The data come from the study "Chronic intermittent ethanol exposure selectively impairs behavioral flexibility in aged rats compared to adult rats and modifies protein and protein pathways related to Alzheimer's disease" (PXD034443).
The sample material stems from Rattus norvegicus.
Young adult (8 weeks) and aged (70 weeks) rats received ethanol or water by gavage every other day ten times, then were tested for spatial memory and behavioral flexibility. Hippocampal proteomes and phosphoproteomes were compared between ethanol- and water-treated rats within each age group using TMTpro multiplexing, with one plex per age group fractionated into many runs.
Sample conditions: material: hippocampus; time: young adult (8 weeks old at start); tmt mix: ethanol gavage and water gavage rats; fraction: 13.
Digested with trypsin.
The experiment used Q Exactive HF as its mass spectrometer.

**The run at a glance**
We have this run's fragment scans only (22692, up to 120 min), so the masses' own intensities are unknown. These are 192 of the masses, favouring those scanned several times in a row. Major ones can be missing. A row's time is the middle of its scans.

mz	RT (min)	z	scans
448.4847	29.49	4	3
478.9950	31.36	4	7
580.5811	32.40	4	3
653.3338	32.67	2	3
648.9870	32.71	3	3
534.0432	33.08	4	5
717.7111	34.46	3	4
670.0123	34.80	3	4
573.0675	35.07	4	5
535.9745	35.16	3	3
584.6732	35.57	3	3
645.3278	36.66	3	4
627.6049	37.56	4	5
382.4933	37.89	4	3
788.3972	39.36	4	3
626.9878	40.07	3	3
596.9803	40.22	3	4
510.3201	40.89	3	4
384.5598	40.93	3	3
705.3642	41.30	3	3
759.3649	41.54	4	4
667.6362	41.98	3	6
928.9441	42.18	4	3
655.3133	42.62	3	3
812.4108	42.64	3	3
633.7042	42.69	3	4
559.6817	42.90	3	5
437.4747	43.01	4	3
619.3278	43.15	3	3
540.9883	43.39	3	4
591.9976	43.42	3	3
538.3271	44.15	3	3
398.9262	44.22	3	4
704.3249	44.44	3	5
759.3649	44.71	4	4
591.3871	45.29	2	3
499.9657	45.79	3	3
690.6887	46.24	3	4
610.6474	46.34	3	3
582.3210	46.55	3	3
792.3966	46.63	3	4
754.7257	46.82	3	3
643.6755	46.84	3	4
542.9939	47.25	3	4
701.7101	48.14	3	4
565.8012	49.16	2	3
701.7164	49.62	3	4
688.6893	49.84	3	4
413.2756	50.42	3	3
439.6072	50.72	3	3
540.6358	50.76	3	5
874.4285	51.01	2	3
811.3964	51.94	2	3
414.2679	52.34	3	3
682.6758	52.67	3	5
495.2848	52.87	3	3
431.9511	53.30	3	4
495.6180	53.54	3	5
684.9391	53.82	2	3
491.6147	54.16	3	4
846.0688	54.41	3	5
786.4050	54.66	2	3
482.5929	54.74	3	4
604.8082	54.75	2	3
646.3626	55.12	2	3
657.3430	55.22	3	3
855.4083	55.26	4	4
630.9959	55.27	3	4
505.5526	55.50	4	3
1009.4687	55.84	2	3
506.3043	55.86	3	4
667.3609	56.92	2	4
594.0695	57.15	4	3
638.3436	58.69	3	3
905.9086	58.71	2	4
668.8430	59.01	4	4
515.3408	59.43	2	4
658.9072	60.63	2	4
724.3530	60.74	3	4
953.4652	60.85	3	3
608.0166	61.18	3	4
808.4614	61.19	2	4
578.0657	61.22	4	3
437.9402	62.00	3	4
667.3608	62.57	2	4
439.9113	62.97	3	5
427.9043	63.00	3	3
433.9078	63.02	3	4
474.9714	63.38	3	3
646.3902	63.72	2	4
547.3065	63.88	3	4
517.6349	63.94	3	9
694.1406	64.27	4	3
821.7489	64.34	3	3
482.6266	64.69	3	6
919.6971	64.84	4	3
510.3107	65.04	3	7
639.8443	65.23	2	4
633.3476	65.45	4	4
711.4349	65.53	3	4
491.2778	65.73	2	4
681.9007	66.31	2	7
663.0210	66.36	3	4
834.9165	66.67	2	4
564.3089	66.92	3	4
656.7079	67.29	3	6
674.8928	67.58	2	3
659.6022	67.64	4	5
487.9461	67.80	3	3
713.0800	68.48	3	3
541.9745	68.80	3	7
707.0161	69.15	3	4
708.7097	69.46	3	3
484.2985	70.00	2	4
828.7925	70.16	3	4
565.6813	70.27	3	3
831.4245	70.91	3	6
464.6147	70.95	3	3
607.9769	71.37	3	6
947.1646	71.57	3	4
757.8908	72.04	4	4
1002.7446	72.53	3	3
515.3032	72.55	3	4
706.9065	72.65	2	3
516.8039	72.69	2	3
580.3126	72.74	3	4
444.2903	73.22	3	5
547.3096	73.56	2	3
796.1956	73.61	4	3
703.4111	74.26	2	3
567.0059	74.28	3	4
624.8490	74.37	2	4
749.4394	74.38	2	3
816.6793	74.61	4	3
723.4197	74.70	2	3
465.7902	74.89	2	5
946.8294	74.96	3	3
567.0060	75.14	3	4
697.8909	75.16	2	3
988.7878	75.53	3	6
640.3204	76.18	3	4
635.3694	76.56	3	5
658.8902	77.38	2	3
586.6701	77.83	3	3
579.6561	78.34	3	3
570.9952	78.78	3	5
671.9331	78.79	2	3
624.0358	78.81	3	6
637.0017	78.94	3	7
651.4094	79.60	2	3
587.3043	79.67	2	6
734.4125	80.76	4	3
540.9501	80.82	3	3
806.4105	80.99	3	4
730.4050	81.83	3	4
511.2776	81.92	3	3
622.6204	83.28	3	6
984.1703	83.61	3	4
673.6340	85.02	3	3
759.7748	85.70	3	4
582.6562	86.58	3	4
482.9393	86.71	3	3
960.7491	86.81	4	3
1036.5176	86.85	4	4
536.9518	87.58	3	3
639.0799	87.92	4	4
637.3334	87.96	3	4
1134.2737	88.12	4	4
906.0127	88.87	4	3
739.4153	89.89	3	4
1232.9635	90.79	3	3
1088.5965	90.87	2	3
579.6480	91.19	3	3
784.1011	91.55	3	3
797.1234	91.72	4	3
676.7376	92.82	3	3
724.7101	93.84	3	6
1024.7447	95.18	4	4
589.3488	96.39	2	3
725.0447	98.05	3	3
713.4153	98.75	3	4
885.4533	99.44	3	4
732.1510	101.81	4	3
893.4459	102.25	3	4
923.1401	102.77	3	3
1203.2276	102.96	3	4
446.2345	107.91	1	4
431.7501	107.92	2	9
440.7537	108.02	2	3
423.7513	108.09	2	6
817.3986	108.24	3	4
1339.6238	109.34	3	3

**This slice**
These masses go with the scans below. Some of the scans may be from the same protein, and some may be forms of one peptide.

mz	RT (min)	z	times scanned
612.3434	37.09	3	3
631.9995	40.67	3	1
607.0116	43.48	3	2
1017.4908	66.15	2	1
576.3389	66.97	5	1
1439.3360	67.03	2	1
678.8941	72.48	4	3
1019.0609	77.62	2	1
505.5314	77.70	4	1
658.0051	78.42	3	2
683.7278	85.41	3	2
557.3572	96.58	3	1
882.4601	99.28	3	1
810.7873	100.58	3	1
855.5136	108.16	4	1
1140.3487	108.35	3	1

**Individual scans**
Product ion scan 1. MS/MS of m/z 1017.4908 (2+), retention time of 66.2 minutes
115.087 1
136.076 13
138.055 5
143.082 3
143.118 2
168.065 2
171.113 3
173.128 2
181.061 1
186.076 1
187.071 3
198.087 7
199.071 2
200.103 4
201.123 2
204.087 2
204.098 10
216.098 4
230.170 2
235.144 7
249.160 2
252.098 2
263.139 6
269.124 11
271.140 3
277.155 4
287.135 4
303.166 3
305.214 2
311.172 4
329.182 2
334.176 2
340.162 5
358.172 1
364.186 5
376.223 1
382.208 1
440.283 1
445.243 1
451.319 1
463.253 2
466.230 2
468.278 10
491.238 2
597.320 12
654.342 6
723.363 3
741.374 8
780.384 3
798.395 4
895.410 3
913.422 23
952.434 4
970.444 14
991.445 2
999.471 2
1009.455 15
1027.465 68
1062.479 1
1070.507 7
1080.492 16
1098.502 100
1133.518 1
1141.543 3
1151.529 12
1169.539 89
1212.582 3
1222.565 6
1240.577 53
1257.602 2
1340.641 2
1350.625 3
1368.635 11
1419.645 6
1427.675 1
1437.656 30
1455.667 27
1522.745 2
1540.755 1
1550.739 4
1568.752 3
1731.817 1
Ion assignments: b9 1098.502 | b10 1169.539 | b8 1027.465 | b11 1240.577 | y16 1437.656 | b13 1455.667 | b6 913.422 | b9-H2O 1080.492 | b8-H2O 1009.455 | b7 970.444 | immonium Y 136.076 | b10-H2O 1151.529 | b2 597.320 | b12 1368.635 | internal-AQS-H2O 269.124 | y2 204.098 | b1 468.278 | b4 741.374 | internal-QS-H2O 198.087 | internal-YV-CO 235.144 | a9 1070.507 | internal-YV 263.139 | y16-H2O 1419.645 | b3 654.342 | b11-H2O 1222.565 | internal-SLY 364.186 | b5 798.395 | internal-AQ 200.103 | b14-H2O 1550.739 | internal-QS 216.098 | internal-QSL-H2O 311.172 | internal-AQS 287.135 | b7-H2O 952.434 | internal-LY 277.155 | internal-AA 143.082 | b14 1568.752 | y2-NH3 187.071 | b4-H2O 723.363 | b6-H2O 895.410 | a10 1141.543 | b5-H2O 780.384 | b12-H2O 1350.625 | a11 1212.582 | y3 303.166 | internal-VA 171.113 | internal-AAQ 271.140 | internal-YVA 334.176 | a12 1340.641 | internal-SLYV 463.253 | internal-QSL 329.182 | a8 999.471 | cleaved tag 305.214 | internal-SL 201.123 | y4 466.230 | internal-LY-CO 249.160 | internal-VA-CO 143.118 | internal-SL-CO 173.128 | a1 440.283 | a13 1427.675 | internal-AAQS 358.172 | internal-AA-CO 115.087 | a14 1540.755 | internal-LYV 376.223 | b15 1731.817
Proposed peptide: [TMTpro]-YEGSGDGGAAAQSLYVAN
Confidence: 99%
From: Fructose-bisphosphate aldolase C (Aldoc, P09117)

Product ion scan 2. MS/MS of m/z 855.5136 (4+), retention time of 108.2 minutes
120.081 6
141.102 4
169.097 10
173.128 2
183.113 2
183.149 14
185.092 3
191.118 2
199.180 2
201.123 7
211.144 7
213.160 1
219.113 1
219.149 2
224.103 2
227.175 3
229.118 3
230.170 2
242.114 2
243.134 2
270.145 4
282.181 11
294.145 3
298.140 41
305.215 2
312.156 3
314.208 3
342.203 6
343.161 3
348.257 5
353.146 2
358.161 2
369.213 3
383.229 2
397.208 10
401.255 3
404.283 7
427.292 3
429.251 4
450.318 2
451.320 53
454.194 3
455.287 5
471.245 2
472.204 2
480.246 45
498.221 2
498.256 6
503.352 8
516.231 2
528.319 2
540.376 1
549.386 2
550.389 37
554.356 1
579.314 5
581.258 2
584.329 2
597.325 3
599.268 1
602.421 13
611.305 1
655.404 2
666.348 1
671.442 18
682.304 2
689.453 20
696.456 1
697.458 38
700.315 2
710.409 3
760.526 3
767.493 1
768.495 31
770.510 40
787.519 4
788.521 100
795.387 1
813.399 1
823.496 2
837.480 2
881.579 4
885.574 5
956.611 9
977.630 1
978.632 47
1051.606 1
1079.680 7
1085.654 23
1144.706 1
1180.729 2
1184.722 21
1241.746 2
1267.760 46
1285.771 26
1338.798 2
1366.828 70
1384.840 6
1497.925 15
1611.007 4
Ion assignments: b5 788.521 | b11-H2O 1366.828 | y1 451.320 | y6 978.632 | internal-PAE 298.140 | b5-H2O 770.510 | y3 697.458 | y2 550.389 | y4 768.495 | b10 1285.771 | b8 1085.654 | b9 1184.722 | b4 689.453 | b4-H2O 671.442 | b12 1497.925 | internal-PI-CO 183.149 | b3 602.421 | internal-PIA 282.181 | internal-VPAE 397.208 | internal-PA 169.097 | b7 956.611 | b2 503.352 | internal-PI 211.144 | b1 404.283 | y7 1079.680 | internal-VT 201.123 | b11 1384.840 | internal-PAEVT 498.256 | internal-LLD 342.203 | immonium F 120.081 | b6 885.574 | internal-ILLD 455.287 | internal-PIAF 429.251 | b13 1611.007 | internal-PA-CO 141.102 | y5 881.579 | a5 760.526 | internal-IL 227.175 | internal-EV 229.118 | internal-TVIL 427.292 | internal-PAEVTV 597.325 | internal-TVI 314.208 | y8 1180.729 | internal-VT-H2O 183.113 | internal-IL-CO 199.180 | internal-LDIE 471.245 | cleaved tag 305.215 | y10 1338.798 | internal-DIE 358.161 | internal-AF-CO 191.118 | internal-VSVP 383.229 | internal-VT-CO 173.128 | internal-PIAFV 528.319 | internal-IE 243.134 | internal-AF 219.113 | internal-VI 213.160
Proposed peptide: [TMTpro]-VVVSVPAEVTVILLDIEGTTTPIAFVK[TMTpro]
Confidence: 99%
From: Enolase-phosphatase E1 (Enoph1, Q5PPH0)

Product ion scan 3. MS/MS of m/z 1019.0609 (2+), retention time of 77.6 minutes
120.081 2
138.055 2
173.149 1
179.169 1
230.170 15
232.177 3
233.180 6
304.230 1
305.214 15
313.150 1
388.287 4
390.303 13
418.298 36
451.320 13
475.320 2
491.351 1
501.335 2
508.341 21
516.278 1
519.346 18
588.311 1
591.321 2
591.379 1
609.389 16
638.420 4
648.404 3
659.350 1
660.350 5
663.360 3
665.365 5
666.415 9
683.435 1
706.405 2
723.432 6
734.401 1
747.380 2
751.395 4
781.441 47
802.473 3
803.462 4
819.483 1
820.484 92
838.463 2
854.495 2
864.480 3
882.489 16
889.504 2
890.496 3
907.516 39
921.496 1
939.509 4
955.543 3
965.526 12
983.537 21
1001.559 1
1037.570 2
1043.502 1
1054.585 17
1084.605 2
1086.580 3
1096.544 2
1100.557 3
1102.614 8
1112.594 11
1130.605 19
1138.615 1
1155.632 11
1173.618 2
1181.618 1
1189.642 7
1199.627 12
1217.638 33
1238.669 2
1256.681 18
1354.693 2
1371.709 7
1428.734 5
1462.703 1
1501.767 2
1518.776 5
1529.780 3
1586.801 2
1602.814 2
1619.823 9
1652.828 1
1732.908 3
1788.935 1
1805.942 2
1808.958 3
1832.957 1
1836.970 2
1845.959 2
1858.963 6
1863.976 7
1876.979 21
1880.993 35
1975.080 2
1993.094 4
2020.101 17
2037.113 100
Ion assignments: p 2037.113 | y5 820.484 | b4 781.441 | y6 907.516 | b1 418.298 | b8 1217.638 | y2 508.341 | b6 983.537 | b7 1130.605 | y9 1256.681 | b2 519.346 | y7 1054.585 | y3 609.389 | b5 882.489 | cleaved tag 305.214 | y1 451.320 | a1 390.303 | b8-H2O 1199.627 | b6-H2O 965.526 | y8 1155.632 | b7-H2O 1112.594 | b3 666.415 | y12 1619.823 | a7 1102.614 | a8 1189.642 | y10 1371.709 | y4 723.432 | y11 1518.776 | b10 1428.734 | y5-NH3 803.462 | a3 638.420 | a6 955.543 | b3-H2O 648.404 | b11 1529.780 | b5-H2O 864.480 | y6-NH3 890.496 | y5-H2O 802.473 | y9-H2O 1238.669 | b12 1586.801 | a5 854.495 | b2-H2O 501.335 | y6-H2O 889.504 | y4-NH3 706.405 | y10-NH3 1354.693 | immonium F 120.081 | y3-H2O 591.379 | a2 491.351 | y8-NH3 1138.615 | internal-PNT 313.150
Proposed peptide: [TMTpro]-LTFDTTFSPNTGK[TMTpro]
Confidence: 99%
From: Non-selective voltage-gated ion channel VDAC2 (Vdac2, P81155)

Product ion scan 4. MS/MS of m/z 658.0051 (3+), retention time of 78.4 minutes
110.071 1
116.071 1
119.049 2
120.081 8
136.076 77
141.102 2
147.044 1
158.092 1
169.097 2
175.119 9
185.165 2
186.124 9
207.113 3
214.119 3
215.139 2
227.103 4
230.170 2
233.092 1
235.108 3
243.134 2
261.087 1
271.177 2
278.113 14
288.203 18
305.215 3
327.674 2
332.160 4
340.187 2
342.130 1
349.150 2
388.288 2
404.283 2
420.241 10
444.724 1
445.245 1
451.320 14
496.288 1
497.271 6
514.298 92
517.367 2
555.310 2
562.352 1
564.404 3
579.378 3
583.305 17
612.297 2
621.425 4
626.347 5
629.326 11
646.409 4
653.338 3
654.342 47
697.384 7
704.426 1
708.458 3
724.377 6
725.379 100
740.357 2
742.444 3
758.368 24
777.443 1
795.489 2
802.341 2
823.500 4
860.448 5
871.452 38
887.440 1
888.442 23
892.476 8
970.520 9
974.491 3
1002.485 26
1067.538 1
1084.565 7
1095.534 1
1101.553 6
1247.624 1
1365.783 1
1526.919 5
Ion assignments: b4 725.379 | y4 514.298 | immonium Y 136.076 | b3 654.342 | y7 871.452 | b6 1002.485 | y6 758.368 | b5 888.442 | y2 288.203 | b2 583.305 | internal-YN 278.113 | y5 629.326 | b1 420.241 | internal-NV-CO 186.124 | y8 970.520 | y1 175.119 | y9 1084.565 | a4 697.384 | b7 1101.553 | y4-NH3 497.271 | a5 860.448 | a3 626.347 | internal-PE 227.103 | internal-YA-CO 207.113 | internal-NV 214.119 | a6 974.491 | cleaved tag 305.215 | internal-YA 235.108 | y6-H2O 740.357 | internal-LE-CO 215.139 | y2-NH3 271.177 | internal-AYN 349.150 | internal-LE 243.134 | internal-PEL 340.187 | a2 555.310 | y5-NH3 612.297 | y9-NH3 1067.538 | y1-NH3 158.092 | internal-EDP 342.130 | y4-H2O 496.288 | y10 1247.624
Proposed peptide: [TMTpro]-DYAAYNVLEDPELR
Confidence: 99%
From: Glutaredoxin-related protein 5, mitochondrial (Glrx5, D4ADD7)

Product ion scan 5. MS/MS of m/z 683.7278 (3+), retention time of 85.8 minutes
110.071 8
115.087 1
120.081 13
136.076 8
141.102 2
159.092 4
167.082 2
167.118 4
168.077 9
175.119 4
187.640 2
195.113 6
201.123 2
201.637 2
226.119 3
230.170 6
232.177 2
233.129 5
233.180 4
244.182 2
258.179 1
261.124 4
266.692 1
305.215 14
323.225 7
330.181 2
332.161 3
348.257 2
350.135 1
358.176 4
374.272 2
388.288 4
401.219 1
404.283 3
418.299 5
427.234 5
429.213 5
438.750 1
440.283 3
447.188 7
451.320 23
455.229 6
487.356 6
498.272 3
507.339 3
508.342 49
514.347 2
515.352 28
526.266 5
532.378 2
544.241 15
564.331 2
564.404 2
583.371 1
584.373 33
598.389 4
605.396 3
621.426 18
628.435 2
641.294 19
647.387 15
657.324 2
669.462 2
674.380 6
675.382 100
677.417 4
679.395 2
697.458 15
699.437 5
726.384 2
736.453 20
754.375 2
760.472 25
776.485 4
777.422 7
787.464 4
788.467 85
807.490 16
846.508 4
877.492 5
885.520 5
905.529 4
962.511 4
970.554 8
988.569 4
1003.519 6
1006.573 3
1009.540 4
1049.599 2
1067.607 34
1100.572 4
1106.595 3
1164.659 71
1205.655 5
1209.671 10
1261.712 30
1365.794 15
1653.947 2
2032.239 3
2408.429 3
Ion assignments: b3 675.382 | b4 788.467 | y8 1164.659 | y2 508.342 | y7 1067.607 | y9 1261.712 | b2 515.352 | a4 760.472 | y1 451.320 | y4 736.453 | internal-PPPYAD 641.294 | y3 621.426 | y5 807.490 | a3 647.387 | internal-PPYAD 544.241 | cleaved tag 305.215 | y6 970.554 | immonium Y 136.076 | internal-PYAD 447.188 | internal-PPPY 455.229 | a2 487.356 | internal-PP 195.113 | internal-PY-CO 233.129 | internal-PPPYA 526.266 | b5 885.520 | internal-PPYA 429.213 | internal-PP-CO 167.118 | internal-PY 261.124 | internal-PPY 358.176 | internal-PYA 332.161 | y10-NH3 2+ 679.395 | internal-PPYADL 657.324 | a1 374.272 | y7-H2O 1049.599 | internal-YAD 350.135
Proposed peptide: [TMTpro]-PIC[Carbamidomethyl]IPPPYADLGK[TMTpro]
Confidence: 99%
From: Non-selective voltage-gated ion channel VDAC2 (Vdac2, P81155)

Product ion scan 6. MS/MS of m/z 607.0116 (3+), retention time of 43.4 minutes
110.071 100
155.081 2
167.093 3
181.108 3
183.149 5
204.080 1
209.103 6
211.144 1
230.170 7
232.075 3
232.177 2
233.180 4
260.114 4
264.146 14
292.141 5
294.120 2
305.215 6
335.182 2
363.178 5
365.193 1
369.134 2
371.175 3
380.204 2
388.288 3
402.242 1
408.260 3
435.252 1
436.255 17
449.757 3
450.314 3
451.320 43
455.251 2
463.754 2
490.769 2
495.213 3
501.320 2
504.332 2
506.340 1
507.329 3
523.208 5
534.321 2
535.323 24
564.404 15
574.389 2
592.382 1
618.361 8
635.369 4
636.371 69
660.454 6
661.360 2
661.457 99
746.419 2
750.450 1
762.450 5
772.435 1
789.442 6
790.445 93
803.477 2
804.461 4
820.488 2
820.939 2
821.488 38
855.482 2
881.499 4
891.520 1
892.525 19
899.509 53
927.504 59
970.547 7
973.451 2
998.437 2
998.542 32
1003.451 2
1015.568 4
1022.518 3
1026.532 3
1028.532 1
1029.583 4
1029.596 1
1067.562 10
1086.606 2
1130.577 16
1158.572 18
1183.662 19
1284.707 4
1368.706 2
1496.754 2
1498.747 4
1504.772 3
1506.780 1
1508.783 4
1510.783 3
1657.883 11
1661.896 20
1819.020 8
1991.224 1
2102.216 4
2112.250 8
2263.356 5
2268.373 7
Ion assignments: immonium H 110.071 | y3 661.457 | b5 790.445 | b3 636.371 | b6 927.504 | a6 899.509 | y1 451.320 | y4 821.488 | b7 998.542 | b2 535.323 | y5 892.525 | y8 1183.662 | b8 1158.572 | b1 436.255 | a8 1130.577 | y2 564.404 | p 1819.020 | b3-H2O 618.361 | a7 970.547 | internal-HA 209.103 | cleaved tag 305.215 | internal-PGH 292.141 | internal-PI-CO 183.149 | internal-PGHAC[Carbamidomethyl] 523.208 | internal-PGHA 363.178 | a5 762.450 | y9 1284.707 | y6 1029.583 | y4-NH3 804.461 | internal-C[Carbamidomethyl]PI 371.175 | a1 408.260 | internal-AC[Carbamidomethyl] 232.075 | a2 507.329 | internal-HA-CO 181.108 | b7-H2O 2+ 490.769 | y7 1086.606 | y4-H2O 803.477 | b10 1368.706 | internal-PG 155.081 | b6-H2O 2+ 455.251 | internal-HAC[Carbamidomethyl] 369.134 | internal-PI 211.144 | internal-AC[Carbamidomethyl]-CO 204.080 | b5-H2O 772.435
Proposed peptide: [TMTpro]-MVTPGHAC[Carbamidomethyl]PIK[TMTpro]
Confidence: 99%
From: Fructose-bisphosphate aldolase C (Aldoc, P09117)

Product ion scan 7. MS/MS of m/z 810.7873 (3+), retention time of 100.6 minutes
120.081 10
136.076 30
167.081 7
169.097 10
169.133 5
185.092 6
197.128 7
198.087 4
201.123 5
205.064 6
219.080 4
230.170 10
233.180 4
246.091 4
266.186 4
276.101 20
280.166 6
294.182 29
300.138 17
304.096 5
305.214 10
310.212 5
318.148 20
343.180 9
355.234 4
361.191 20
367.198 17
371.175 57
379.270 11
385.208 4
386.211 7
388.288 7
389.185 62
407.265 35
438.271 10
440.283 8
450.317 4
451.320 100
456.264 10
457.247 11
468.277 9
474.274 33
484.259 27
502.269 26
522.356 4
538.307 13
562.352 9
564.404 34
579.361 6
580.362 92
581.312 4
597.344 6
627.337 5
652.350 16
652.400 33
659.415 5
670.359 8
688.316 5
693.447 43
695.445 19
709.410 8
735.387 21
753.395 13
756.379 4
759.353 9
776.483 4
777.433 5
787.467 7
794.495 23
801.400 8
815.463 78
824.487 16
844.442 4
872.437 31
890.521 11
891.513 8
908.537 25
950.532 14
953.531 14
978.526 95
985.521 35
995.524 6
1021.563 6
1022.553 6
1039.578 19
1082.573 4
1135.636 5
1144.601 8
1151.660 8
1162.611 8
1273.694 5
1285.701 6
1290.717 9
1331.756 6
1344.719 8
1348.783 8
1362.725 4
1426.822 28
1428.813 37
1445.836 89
Ion assignments: y1 451.320 | y2 580.362 | y10 1445.836 | b4 389.185 | b4-H2O 371.175 | y3 693.447 | y10-NH3 1428.813 | internal-IPPV 407.265 | b10 985.521 | a5 474.274 | b9 872.437 | internal-PPV 294.182 | b5-H2O 484.259 | b5 502.269 | y5 908.537 | y4 794.495 | internal-GM[Oxidation]A 276.101 | b3 318.148 | a4 361.191 | y6 1039.578 | b3-H2O 300.138 | b7-H2O 652.350 | internal-PPVIM 538.307 | y5-H2O 890.521 | internal-PA 169.097 | b5-CH4SO 438.271 | cleaved tag 305.214 | y2-H2O 562.352 | b7 670.359 | y9 1348.783 | y5-NH3 891.513 | b8 801.400 | internal-PV 197.128 | y6-NH3 1022.553 | y6-H2O 1021.563 | internal-GM[Oxidation] 205.064 | y9-NH3 1331.756 | y7-NH3 1135.636 | internal-PV-CO 169.133 | internal-PVI 310.212 | internal-M[Oxidation]A 219.080 | internal-MN 246.091 | b6-H2O 581.312 | b11 1082.573 | a9 844.442 | y4-H2O 776.483
Proposed peptide: IGM[Oxidation]AIPAMAIPPVIMNTLEK[TMTpro]
Confidence: 99%
From: Sideroflexin-3 (Sfxn3, Q9JHY2)

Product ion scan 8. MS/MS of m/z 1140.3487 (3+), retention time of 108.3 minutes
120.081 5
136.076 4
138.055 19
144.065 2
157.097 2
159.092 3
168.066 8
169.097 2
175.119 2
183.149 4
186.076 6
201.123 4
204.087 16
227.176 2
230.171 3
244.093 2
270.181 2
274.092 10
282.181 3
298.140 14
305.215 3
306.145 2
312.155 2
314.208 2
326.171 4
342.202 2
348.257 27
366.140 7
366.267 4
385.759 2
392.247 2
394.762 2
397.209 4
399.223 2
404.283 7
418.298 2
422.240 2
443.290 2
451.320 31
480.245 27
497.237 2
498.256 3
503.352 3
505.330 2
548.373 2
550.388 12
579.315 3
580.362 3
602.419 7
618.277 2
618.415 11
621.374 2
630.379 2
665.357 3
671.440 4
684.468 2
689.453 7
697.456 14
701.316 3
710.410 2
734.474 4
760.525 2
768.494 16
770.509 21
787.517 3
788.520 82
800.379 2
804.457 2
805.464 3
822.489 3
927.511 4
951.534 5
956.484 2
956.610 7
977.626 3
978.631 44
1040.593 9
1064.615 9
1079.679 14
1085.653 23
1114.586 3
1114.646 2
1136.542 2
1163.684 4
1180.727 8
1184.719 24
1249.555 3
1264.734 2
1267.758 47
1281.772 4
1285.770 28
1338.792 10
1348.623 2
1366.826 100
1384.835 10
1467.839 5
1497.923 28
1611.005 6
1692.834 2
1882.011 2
Same neutral mass as scan 2, in a different charge state and at about the same time. The peaks in common include scan 2's y1, y2, y3, y4, y6, y7, y8 and y10.
Ion assignments: b11-H2O 1366.826 | b5 788.520 | y6 978.631 | y1 451.320 | b10 1285.770 | b12 1497.923 | b9 1184.719 | b8 1085.653 | b5-H2O 770.509 | y4 768.494 | y3 697.456 | y7 1079.679 | internal-PAE 298.140 | y2 550.388 | y10 1338.792 | b11 1384.835 | y8 1180.727 | b4 689.453 | b7 956.610 | b1 404.283 | b3 602.419 | b13 1611.005 | y11 1467.839 | immonium F 120.081 | internal-VT 201.123 | internal-VPAE 397.209 | b4-H2O 671.440 | y9 1281.772 | internal-PAEVT 498.256 | cleaved tag 305.215 | b2 503.352 | internal-PIA 282.181 | internal-IL 227.176 | internal-TVI 314.208 | internal-LLD 342.202 | internal-PA 169.097 | a5 760.525
Proposed peptide: [TMTpro]-VVVSVPAEVTVILLDIEGTTTPIAFVK[TMTpro]
Confidence: 99%
From: Enolase-phosphatase E1 (Enoph1, Q5PPH0)

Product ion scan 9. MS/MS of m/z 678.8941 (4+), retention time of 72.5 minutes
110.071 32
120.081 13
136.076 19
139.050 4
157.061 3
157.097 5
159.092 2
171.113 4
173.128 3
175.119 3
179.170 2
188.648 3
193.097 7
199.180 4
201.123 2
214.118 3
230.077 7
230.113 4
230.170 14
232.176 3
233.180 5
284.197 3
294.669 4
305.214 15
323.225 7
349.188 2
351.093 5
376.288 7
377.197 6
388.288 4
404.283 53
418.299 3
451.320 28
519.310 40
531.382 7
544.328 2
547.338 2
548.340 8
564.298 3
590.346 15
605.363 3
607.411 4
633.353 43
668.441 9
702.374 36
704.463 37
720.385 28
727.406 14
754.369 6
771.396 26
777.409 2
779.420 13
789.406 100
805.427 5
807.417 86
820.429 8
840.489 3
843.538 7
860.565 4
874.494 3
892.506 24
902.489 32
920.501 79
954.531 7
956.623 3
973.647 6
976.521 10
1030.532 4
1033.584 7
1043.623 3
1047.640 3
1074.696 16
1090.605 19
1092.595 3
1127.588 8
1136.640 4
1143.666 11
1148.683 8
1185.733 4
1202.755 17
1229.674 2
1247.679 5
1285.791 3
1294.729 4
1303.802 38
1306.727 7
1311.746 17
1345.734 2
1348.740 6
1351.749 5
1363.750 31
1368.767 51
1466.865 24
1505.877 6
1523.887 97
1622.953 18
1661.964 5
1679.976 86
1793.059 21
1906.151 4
Ion assignments: b5-H2O 789.406 | y11 1523.887 | b5 807.417 | y13 1679.976 | b6 920.501 | b1 404.283 | b3 633.353 | b2 519.310 | y9 1303.802 | y4 704.463 | b4-H2O 702.374 | b6-H2O 902.489 | b4 720.385 | y1 451.320 | a6 892.506 | y10 1466.865 | y14 1793.059 | immonium Y 136.076 | b8 1090.605 | y12 1622.953 | y8 1202.755 | y7 1074.696 | cleaved tag 305.214 | a5 779.420 | y5-NH3 843.538 | a1 376.288 | b7 1033.584 | internal-N[Deamidated]N 230.077 | y11-H2O 1505.877 | y6 973.647 | internal-GV 157.097 | y13-H2O 1661.964 | internal-IG 171.113 | y8-NH3 1185.733 | internal-TQ 230.113 | y5 860.565 | y3 607.411 | y15 1906.151 | internal-GVG 214.118 | y13 2+ 840.489 | internal-SL-CO 173.128 | y9-H2O 1285.791 | a3 605.363 | internal-LIG 284.197 | y6-NH3 956.623 | b10-NH3 1229.674 | internal-SL 201.123
Proposed peptide: [TMTpro]-VN[Deamidated]NSSLIGVGYTQTLRPGVK[TMTpro]
Confidence: 95%
From: Non-selective voltage-gated ion channel VDAC2 (Vdac2, P81155)

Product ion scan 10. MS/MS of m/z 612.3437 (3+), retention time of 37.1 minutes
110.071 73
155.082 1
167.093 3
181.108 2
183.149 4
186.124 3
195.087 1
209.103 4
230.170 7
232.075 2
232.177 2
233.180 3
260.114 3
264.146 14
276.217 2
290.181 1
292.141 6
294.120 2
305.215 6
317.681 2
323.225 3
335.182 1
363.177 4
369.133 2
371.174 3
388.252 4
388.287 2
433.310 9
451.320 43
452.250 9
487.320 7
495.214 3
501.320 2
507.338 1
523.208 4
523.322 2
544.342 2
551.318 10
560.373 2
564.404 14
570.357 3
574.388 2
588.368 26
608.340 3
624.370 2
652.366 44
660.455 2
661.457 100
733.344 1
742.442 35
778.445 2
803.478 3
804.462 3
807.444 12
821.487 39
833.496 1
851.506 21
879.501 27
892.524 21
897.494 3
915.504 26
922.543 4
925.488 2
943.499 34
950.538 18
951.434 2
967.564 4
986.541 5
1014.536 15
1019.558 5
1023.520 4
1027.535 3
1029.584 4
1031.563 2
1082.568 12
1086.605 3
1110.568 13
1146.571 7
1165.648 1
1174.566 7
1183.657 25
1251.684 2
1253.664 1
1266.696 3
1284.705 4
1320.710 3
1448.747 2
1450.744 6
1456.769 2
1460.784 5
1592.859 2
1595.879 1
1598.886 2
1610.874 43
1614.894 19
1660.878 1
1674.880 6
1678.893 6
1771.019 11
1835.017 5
Relative to scan 6, this peptide measures about 16.00 Da heavier. Shared peaks include that scan's y2, y3, y4, y5, y6, y7, y8 and y9. Moved by the same mass: that scan's b1 to 452.250, b2 to 551.318, b3 to 652.366, b6 to 943.499, b7 to 1014.536.
Ion assignments: y3 661.457 | immonium H 110.071 | b3 652.366 | y1 451.320 | y4 821.487 | b5-CH4SO 742.442 | b6 943.499 | b6-CH4SO 879.501 | b3-CH4SO 588.368 | a6 915.504 | y8 1183.657 | y5 892.524 | b7-CH4SO 950.538 | b7 1014.536 | y2 564.404 | b8-CH4SO 1110.568 | b2 551.318 | y1-H2O 433.310 | b1 452.250 | a8 1146.571 | b8 1174.566 | b2-CH4SO 487.320 | cleaved tag 305.215 | internal-PGH 292.141 | a7 986.541 | p 1835.017 | internal-PGHA 363.177 | internal-HA 209.103 | y6 1029.584 | internal-PGHAC[Carbamidomethyl] 523.208 | y9 1284.705 | y4-H2O 803.478 | internal-C[Carbamidomethyl]PI 371.174 | internal-GH-CO 167.093 | b10-CH4SO 1320.710 | y9-H2O 1266.696 | y4-NH3 804.462 | y7 1086.605 | internal-AC[Carbamidomethyl] 232.075 | a3 624.370 | a2 523.322 | internal-HA-CO 181.108 | b6-H2O 925.488 | internal-HAC[Carbamidomethyl] 369.133 | internal-GH 195.087 | internal-PG 155.082
Proposed peptide: [TMTpro]-M[Oxidation]VTPGHAC[Carbamidomethyl]PIK[TMTpro]
Confidence: 99%
From: Fructose-bisphosphate aldolase C (Aldoc, P09117)

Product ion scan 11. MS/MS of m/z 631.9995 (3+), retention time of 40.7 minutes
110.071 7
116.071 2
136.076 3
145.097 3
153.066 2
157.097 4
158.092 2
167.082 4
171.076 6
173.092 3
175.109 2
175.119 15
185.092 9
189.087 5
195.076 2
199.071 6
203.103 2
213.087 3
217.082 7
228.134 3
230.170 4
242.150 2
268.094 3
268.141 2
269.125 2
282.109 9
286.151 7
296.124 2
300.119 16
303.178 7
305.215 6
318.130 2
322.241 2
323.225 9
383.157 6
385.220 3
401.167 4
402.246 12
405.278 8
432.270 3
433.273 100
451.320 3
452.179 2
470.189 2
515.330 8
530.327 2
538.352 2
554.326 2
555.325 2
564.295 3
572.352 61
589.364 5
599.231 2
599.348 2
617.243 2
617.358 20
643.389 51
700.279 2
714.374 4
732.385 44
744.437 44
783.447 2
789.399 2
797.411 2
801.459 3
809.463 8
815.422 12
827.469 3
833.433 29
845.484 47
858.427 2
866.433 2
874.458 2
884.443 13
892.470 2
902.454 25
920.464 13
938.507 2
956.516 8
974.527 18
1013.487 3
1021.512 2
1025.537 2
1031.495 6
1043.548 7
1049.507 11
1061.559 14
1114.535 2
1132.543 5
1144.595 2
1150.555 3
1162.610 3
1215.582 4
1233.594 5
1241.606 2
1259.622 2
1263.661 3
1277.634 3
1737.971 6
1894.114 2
Ion assignments: b1 433.273 | y5 572.352 | y6 643.389 | y8 845.484 | b4 732.385 | y7 744.437 | b5 833.433 | b6-H2O 902.454 | b3 617.358 | y9 974.527 | internal-PSD 300.119 | y1 175.119 | y10 1061.559 | b6 920.464 | y3 402.246 | b5-H2O 815.422 | b7 1049.507 | internal-PS 185.092 | internal-PSD-H2O 282.109 | y4 515.330 | a1 405.278 | y9-H2O 956.516 | internal-DT 217.082 | y2-NH3 286.151 | y10-H2O 1043.548 | y2 303.178 | cleaved tag 305.215 | internal-TS-H2O 171.076 | internal-DT-H2O 199.071 | b7-H2O 1031.495 | internal-TS 189.087 | a3 589.364 | b9-H2O 1233.594 | b8-H2O 1132.543 | internal-PS-CO 157.097 | b4-H2O 714.374 | internal-PSDT 401.167 | internal-PS-H2O 167.082 | y3-NH3 385.220 | y11 1162.610 | y8-H2O 827.469 | internal-VQ 228.134 | b8 1150.555 | y12 1277.634 | internal-TA 173.092 | internal-TA-CO 145.097 | b2 530.327 | a7 1021.512 | a6 892.470 | internal-AGL 242.150 | internal-TT-CO 175.109 | y11-H2O 1144.595 | y5-NH3 555.325 | b3-H2O 599.348 | internal-TT 203.103 | internal-PSDTSE 617.243 | y1-NH3 158.092 | internal-TSE 318.130 | y12-H2O 1259.622
Proposed peptide: [TMTpro]-QPSDTSETTAGLVQR
Confidence: 99%
From: Rho guanine nucleotide exchange factor 11 (Arhgef11, Q9ES67)

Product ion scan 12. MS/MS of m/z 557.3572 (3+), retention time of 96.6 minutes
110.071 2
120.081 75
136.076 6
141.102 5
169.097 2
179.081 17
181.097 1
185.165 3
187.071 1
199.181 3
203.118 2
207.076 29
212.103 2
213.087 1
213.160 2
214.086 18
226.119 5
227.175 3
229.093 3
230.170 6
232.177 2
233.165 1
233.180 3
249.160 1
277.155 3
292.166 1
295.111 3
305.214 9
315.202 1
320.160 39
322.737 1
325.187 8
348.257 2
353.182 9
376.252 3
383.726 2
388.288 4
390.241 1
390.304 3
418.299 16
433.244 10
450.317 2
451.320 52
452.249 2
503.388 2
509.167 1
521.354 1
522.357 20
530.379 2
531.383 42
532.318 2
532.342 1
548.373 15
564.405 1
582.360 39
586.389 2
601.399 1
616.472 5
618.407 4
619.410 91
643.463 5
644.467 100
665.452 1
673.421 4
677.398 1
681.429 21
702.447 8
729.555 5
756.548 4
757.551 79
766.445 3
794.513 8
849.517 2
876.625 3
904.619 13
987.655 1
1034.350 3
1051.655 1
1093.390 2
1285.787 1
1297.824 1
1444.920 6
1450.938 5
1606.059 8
Ion assignments: b3 644.467 | y3 619.410 | b4 757.551 | immonium F 120.081 | y1 451.320 | b2 531.383 | y2 522.357 | b1 418.299 | b5 904.619 | cleaved tag 305.214 | y4-CH4SO 702.447 | a4 729.555 | a3 616.472 | internal-PA-CO 141.102 | y4 766.445 | internal-FM[Oxidation] 295.111 | a1 390.304 | a5 876.625 | internal-LL 227.175 | internal-LL-CO 199.181 | internal-PA 169.097 | y5-CH4SO 849.517 | y4 2+ 383.726 | a2 503.388 | b6 1051.655 | y3-H2O 601.399 | b6-CH4SO 987.655
Proposed peptide: [TMTpro]-LLLIFM[Oxidation]PAK[TMTpro]
Confidence: 99%
From: Anion exchange protein 3 (Slc4a3, P23348)

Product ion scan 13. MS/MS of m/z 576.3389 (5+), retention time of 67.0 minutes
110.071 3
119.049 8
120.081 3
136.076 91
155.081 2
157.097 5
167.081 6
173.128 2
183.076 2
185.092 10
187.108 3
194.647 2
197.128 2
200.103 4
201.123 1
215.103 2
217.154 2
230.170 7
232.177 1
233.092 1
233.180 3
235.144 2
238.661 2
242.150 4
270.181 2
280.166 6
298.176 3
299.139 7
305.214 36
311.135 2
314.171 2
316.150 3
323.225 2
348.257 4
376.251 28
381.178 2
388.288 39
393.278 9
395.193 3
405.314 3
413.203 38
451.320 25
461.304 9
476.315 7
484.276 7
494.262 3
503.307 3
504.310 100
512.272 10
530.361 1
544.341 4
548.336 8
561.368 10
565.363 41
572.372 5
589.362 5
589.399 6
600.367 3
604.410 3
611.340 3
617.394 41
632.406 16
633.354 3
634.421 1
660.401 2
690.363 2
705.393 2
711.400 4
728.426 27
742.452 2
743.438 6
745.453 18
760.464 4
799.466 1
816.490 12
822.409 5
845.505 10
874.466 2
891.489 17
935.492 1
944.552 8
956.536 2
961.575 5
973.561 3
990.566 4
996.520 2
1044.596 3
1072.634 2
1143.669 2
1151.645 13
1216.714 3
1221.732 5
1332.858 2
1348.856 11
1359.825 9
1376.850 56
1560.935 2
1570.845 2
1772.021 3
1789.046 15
Ion assignments: b2 504.310 | immonium Y 136.076 | b7 1376.850 | b3 617.394 | y2 565.363 | internal-PSID 413.203 | cleaved tag 305.214 | b1 376.251 | y3 728.426 | y1 451.320 | b4 745.453 | y4 891.489 | internal-AQK[TMTpro] 632.406 | b11 1789.046 | b5 816.490 | a7 1348.856 | internal-PS 185.092 | internal-QK[TMTpro] 561.368 | internal-PSIDV 512.272 | b7-NH3 1359.825 | b6 944.552 | y2-NH3 548.336 | a2 476.315 | a3 589.399 | internal-PSI-H2O 280.166 | internal-PS-H2O 167.081 | internal-PS-CO 157.097 | y5 990.566 | y3-NH3 711.400 | internal-QA 200.103 | a1 348.257 | internal-QI 242.150 | internal-QAQK[TMTpro] 760.464 | internal-SID 316.150 | b3-NH3 600.367 | b11-NH3 1772.021 | internal-PSI 298.176 | internal-PSIDVV 611.340 | internal-DV-CO 187.108 | internal-DV 215.103 | y4-NH3 874.466 | b9 1560.935 | internal-DVV 314.171 | internal-SI-CO 173.128 | b5-NH3 799.466 | internal-SI 201.123 | internal-K[TMTpro]P 530.361
Proposed peptide: [TMTpro]-AQIQAQK[TMTpro]PSIDVVYYNK[TMTpro]
Confidence: 99%
From: Sideroflexin-3 (Sfxn3, Q9JHY2)

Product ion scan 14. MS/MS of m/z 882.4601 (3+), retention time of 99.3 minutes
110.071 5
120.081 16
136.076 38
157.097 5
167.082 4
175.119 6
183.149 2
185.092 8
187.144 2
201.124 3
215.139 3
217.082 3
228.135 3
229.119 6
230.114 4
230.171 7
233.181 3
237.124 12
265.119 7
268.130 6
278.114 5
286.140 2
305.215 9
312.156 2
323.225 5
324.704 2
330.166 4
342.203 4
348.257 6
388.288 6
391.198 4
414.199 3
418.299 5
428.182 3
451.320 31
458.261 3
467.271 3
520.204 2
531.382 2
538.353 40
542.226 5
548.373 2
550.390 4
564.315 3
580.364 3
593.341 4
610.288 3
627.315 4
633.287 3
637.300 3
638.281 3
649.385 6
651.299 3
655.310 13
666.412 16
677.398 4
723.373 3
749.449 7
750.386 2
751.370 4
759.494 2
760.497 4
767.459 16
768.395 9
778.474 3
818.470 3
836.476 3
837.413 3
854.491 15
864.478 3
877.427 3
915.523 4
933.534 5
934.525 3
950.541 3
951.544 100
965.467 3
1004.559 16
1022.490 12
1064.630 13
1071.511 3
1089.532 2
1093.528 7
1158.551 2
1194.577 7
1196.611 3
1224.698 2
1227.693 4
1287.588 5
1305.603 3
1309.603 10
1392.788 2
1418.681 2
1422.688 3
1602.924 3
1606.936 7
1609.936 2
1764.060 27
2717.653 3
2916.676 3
Ion assignments: y6 951.544 | y2 538.353 | immonium Y 136.076 | y1 451.320 | y4 767.459 | y3 666.412 | immonium F 120.081 | y5 854.491 | y7 1064.630 | b5 655.310 | a2 237.124 | cleaved tag 305.215 | b6 768.395 | internal-PS 185.092 | b2 265.119 | y4-H2O 749.449 | internal-PST-H2O 268.130 | y3-NH3 649.385 | internal-YN 278.114 | b11-H2O 1287.588 | internal-PS-CO 157.097 | y6-H2O 933.534 | b4 542.226 | internal-YNL 391.198 | internal-SEL 330.166 | a5 627.315 | internal-PS-H2O 167.082 | y8 1227.693 | b6-NH3 751.370 | internal-TQ 230.114 | internal-IS 201.124 | b9-H2O 1071.511 | internal-SE 217.082 | internal-PSTQ 414.199 | b11 1305.603 | y6-NH3 934.525 | b5-H2O 637.300 | y5-H2O 836.476 | b5-NH3 638.281 | internal-NL 228.135 | b7-H2O 837.413 | b3 428.182 | y6-H2O 2+ 467.271 | internal-SEL-H2O 312.156 | b9 1089.532 | y3-H2O 2+ 324.704 | internal-PST 286.140 | b6-H2O 750.386 | b12 1418.681 | b10-H2O 1158.551
Proposed peptide: TYYNLISSFSELYLPSTQSK[TMTpro]
Confidence: 99%
From: Enolase-phosphatase E1 (Enoph1, Q5PPH0)

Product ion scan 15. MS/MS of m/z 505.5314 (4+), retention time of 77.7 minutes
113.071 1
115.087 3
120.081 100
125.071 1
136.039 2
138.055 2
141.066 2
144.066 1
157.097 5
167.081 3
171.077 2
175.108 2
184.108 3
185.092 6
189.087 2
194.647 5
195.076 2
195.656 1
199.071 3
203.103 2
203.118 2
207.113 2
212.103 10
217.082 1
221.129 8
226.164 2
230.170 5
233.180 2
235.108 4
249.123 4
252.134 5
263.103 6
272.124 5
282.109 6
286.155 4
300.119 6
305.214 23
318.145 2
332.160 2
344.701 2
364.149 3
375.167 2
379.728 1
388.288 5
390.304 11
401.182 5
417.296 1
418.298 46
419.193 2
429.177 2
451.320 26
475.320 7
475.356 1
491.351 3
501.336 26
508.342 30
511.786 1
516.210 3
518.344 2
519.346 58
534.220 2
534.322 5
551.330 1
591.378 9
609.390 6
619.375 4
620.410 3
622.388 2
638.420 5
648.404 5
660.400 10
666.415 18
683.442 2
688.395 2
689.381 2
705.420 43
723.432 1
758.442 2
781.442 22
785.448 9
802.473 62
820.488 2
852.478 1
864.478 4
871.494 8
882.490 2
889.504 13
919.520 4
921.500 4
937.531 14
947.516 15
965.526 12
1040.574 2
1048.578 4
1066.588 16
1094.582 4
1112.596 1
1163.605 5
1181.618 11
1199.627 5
Ion assignments: immonium F 120.081 | y5-H2O 802.473 | b2 519.346 | b1 418.298 | y4-H2O 705.420 | y2 508.342 | b2-H2O 501.336 | y1 451.320 | cleaved tag 305.214 | b4 781.442 | b3 666.415 | b6-H2O 947.516 | a6 937.531 | y6-H2O 889.504 | b6 965.526 | b8-H2O 1181.618 | a1 390.304 | internal-PN 212.103 | y3-H2O 591.378 | internal-TF-CO 221.129 | internal-TT[Dehydrated] 185.092 | internal-DTT[Dehydrated]-H2O 282.109 | y3 609.390 | internal-DTT[Dehydrated] 300.119 | internal-FD 263.103 | a3 638.420 | internal-TT[Dehydrated]-CO 157.097 | b8 1199.627 | b3-H2O 648.404 | b7-H2O 1094.582 | internal-TF 249.123 | internal-FS 235.108 | b5-H2O 864.478 | a2 491.351 | internal-PN-CO 184.108 | internal-TT[Dehydrated]-H2O 167.081 | internal-DT-H2O 199.071 | internal-TFD 364.149 | y1 2+ 226.164 | internal-TT[Dehydrated]F 332.160 | internal-DT-CO 189.087 | b5 882.490 | internal-FS-CO 207.113 | y5 820.488 | internal-TT[Dehydrated]FS 419.193 | internal-T[Dehydrated]FS 318.145 | b7 1112.596 | y4 723.432 | internal-DT 217.082
Proposed peptide: [TMTpro]-LTFDTT[Dehydrated]FSPNTGK[TMTpro]
Confidence: 45%
Lower-ranked matches: [TMTpro]-LTFDTTFSPNT[Dehydrated]GK[TMTpro] 25%; [TMTpro]-LTFDTTFS[Dehydrated]PNTGK[TMTpro] 5%
These differ only in where the modification sits.
From: Non-selective voltage-gated ion channel VDAC2 (Vdac2, P81155), if the peptide is right

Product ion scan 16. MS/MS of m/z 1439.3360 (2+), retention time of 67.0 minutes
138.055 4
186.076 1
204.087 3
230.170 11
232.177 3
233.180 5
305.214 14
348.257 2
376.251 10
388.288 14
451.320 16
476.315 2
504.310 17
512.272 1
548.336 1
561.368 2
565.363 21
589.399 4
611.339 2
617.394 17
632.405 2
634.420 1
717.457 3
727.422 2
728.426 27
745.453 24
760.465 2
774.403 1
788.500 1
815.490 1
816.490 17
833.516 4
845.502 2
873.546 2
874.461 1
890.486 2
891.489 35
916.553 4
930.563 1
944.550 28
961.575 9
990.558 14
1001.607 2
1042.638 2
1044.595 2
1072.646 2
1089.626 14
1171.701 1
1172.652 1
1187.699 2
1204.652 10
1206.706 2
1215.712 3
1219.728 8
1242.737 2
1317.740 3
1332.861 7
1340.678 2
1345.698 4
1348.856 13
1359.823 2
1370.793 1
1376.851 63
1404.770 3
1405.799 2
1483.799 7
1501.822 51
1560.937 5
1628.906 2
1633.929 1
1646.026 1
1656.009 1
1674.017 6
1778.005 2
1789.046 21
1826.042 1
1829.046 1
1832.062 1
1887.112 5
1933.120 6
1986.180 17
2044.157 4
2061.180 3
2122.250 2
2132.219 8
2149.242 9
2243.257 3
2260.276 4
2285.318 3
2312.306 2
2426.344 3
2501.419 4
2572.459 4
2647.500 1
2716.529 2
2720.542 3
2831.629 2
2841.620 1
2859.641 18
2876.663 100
Same neutral mass as scan 13, at another charge and at about the same time. Recurring here: that scan's b7, b9, b11, y1, y2, y3, y4 and y5.
Ion assignments: b7 1376.851 | y10 1501.822 | y4 891.489 | b6 944.550 | y3 728.426 | b4 745.453 | b11 1789.046 | y2 565.363 | b2 504.310 | b5 816.490 | b3 617.394 | y1 451.320 | cleaved tag 305.214 | y5 990.558 | y6 1089.626 | a7 1348.856 | y7 1204.652 | b1 376.251 | b14-H2O 2132.219 | y10-H2O 1483.799 | b10 1674.017 | b9 1560.937 | a3 589.399 | y12-H2O 2044.157 | a6 916.553 | y8 1317.740 | y14-H2O 2243.257 | a4 717.457 | y9 1404.770 | internal-QAQK[TMTpro] 760.465 | a1 348.257 | internal-PSIDVV 611.339 | internal-AQK[TMTpro] 632.405 | b7-NH3 1359.823 | internal-QK[TMTpro] 561.368 | a2 476.315 | a10 1646.026 | y2-NH3 548.336 | a5 788.500 | internal-PSIDV 512.272 | y4-NH3 874.461 | b10-H2O 1656.009
Proposed peptide: [TMTpro]-AQIQAQK[TMTpro]PSIDVVYYNK[TMTpro]
Confidence: 99%
From: Sideroflexin-3 (Sfxn3, Q9JHY2)

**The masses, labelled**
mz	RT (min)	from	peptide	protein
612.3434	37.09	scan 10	[TMTpro]-M[Oxidation]VTPGHAC[Carbamidomethyl]PIK[TMTpro]	Aldoc
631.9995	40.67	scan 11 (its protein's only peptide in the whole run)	[TMTpro]-QPSDTSETTAGLVQR	Arhgef11 (rests on one peptide)
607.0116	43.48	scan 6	[TMTpro]-MVTPGHAC[Carbamidomethyl]PIK[TMTpro]	Aldoc
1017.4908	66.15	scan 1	[TMTpro]-YEGSGDGGAAAQSLYVAN	Aldoc
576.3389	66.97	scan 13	[TMTpro]-AQIQAQK[TMTpro]PSIDVVYYNK[TMTpro]	Sfxn3
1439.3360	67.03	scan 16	[TMTpro]-AQIQAQK[TMTpro]PSIDVVYYNK[TMTpro]	Sfxn3
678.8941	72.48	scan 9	[TMTpro]-VN[Deamidated]NSSLIGVGYTQTLRPGVK[TMTpro]	Vdac2
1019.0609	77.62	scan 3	[TMTpro]-LTFDTTFSPNTGK[TMTpro]	Vdac2
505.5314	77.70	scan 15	[TMTpro]-LTFDTT[Dehydrated]FSPNTGK[TMTpro] (only a guess)	Vdac2, if the peptide is right
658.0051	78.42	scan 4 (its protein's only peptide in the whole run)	[TMTpro]-DYAAYNVLEDPELR	Glrx5 (rests on one peptide)
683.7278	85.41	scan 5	[TMTpro]-PIC[Carbamidomethyl]IPPPYADLGK[TMTpro]	Vdac2
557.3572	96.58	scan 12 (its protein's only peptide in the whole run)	[TMTpro]-LLLIFM[Oxidation]PAK[TMTpro]	Slc4a3 (rests on one peptide)
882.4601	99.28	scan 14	TYYNLISSFSELYLPSTQSK[TMTpro]	Enoph1
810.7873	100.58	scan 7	IGM[Oxidation]AIPAMAIPPVIMNTLEK[TMTpro]	Sfxn3
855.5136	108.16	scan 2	[TMTpro]-VVVSVPAEVTVILLDIEGTTTPIAFVK[TMTpro]	Enoph1
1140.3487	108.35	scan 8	[TMTpro]-VVVSVPAEVTVILLDIEGTTTPIAFVK[TMTpro]	Enoph1

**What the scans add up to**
- Scans 1, 6 and 10: 2 peptides of Fructose-bisphosphate aldolase C (Aldoc, P09117). These scans cover residues 233-243 and 343-360 of its 363 residues.
- Scans 2, 8 and 14: 2 peptides of Enolase-phosphatase E1 (Enoph1, Q5PPH0). These scans cover residues 2-28 and 241-260 of its 261 residues.
- Scans 3, 5 and 9: 3 peptides of Non-selective voltage-gated ion channel VDAC2 (Vdac2, P81155). These scans cover residues 12-24, 109-121 and 249-268 of its 295 residues. Scan 15 may belong here too.
- Scans 7, 13 and 16: 2 peptides of Sideroflexin-3 (Sfxn3, Q9JHY2). These scans cover residues 233-252 and 303-319 of its 321 residues.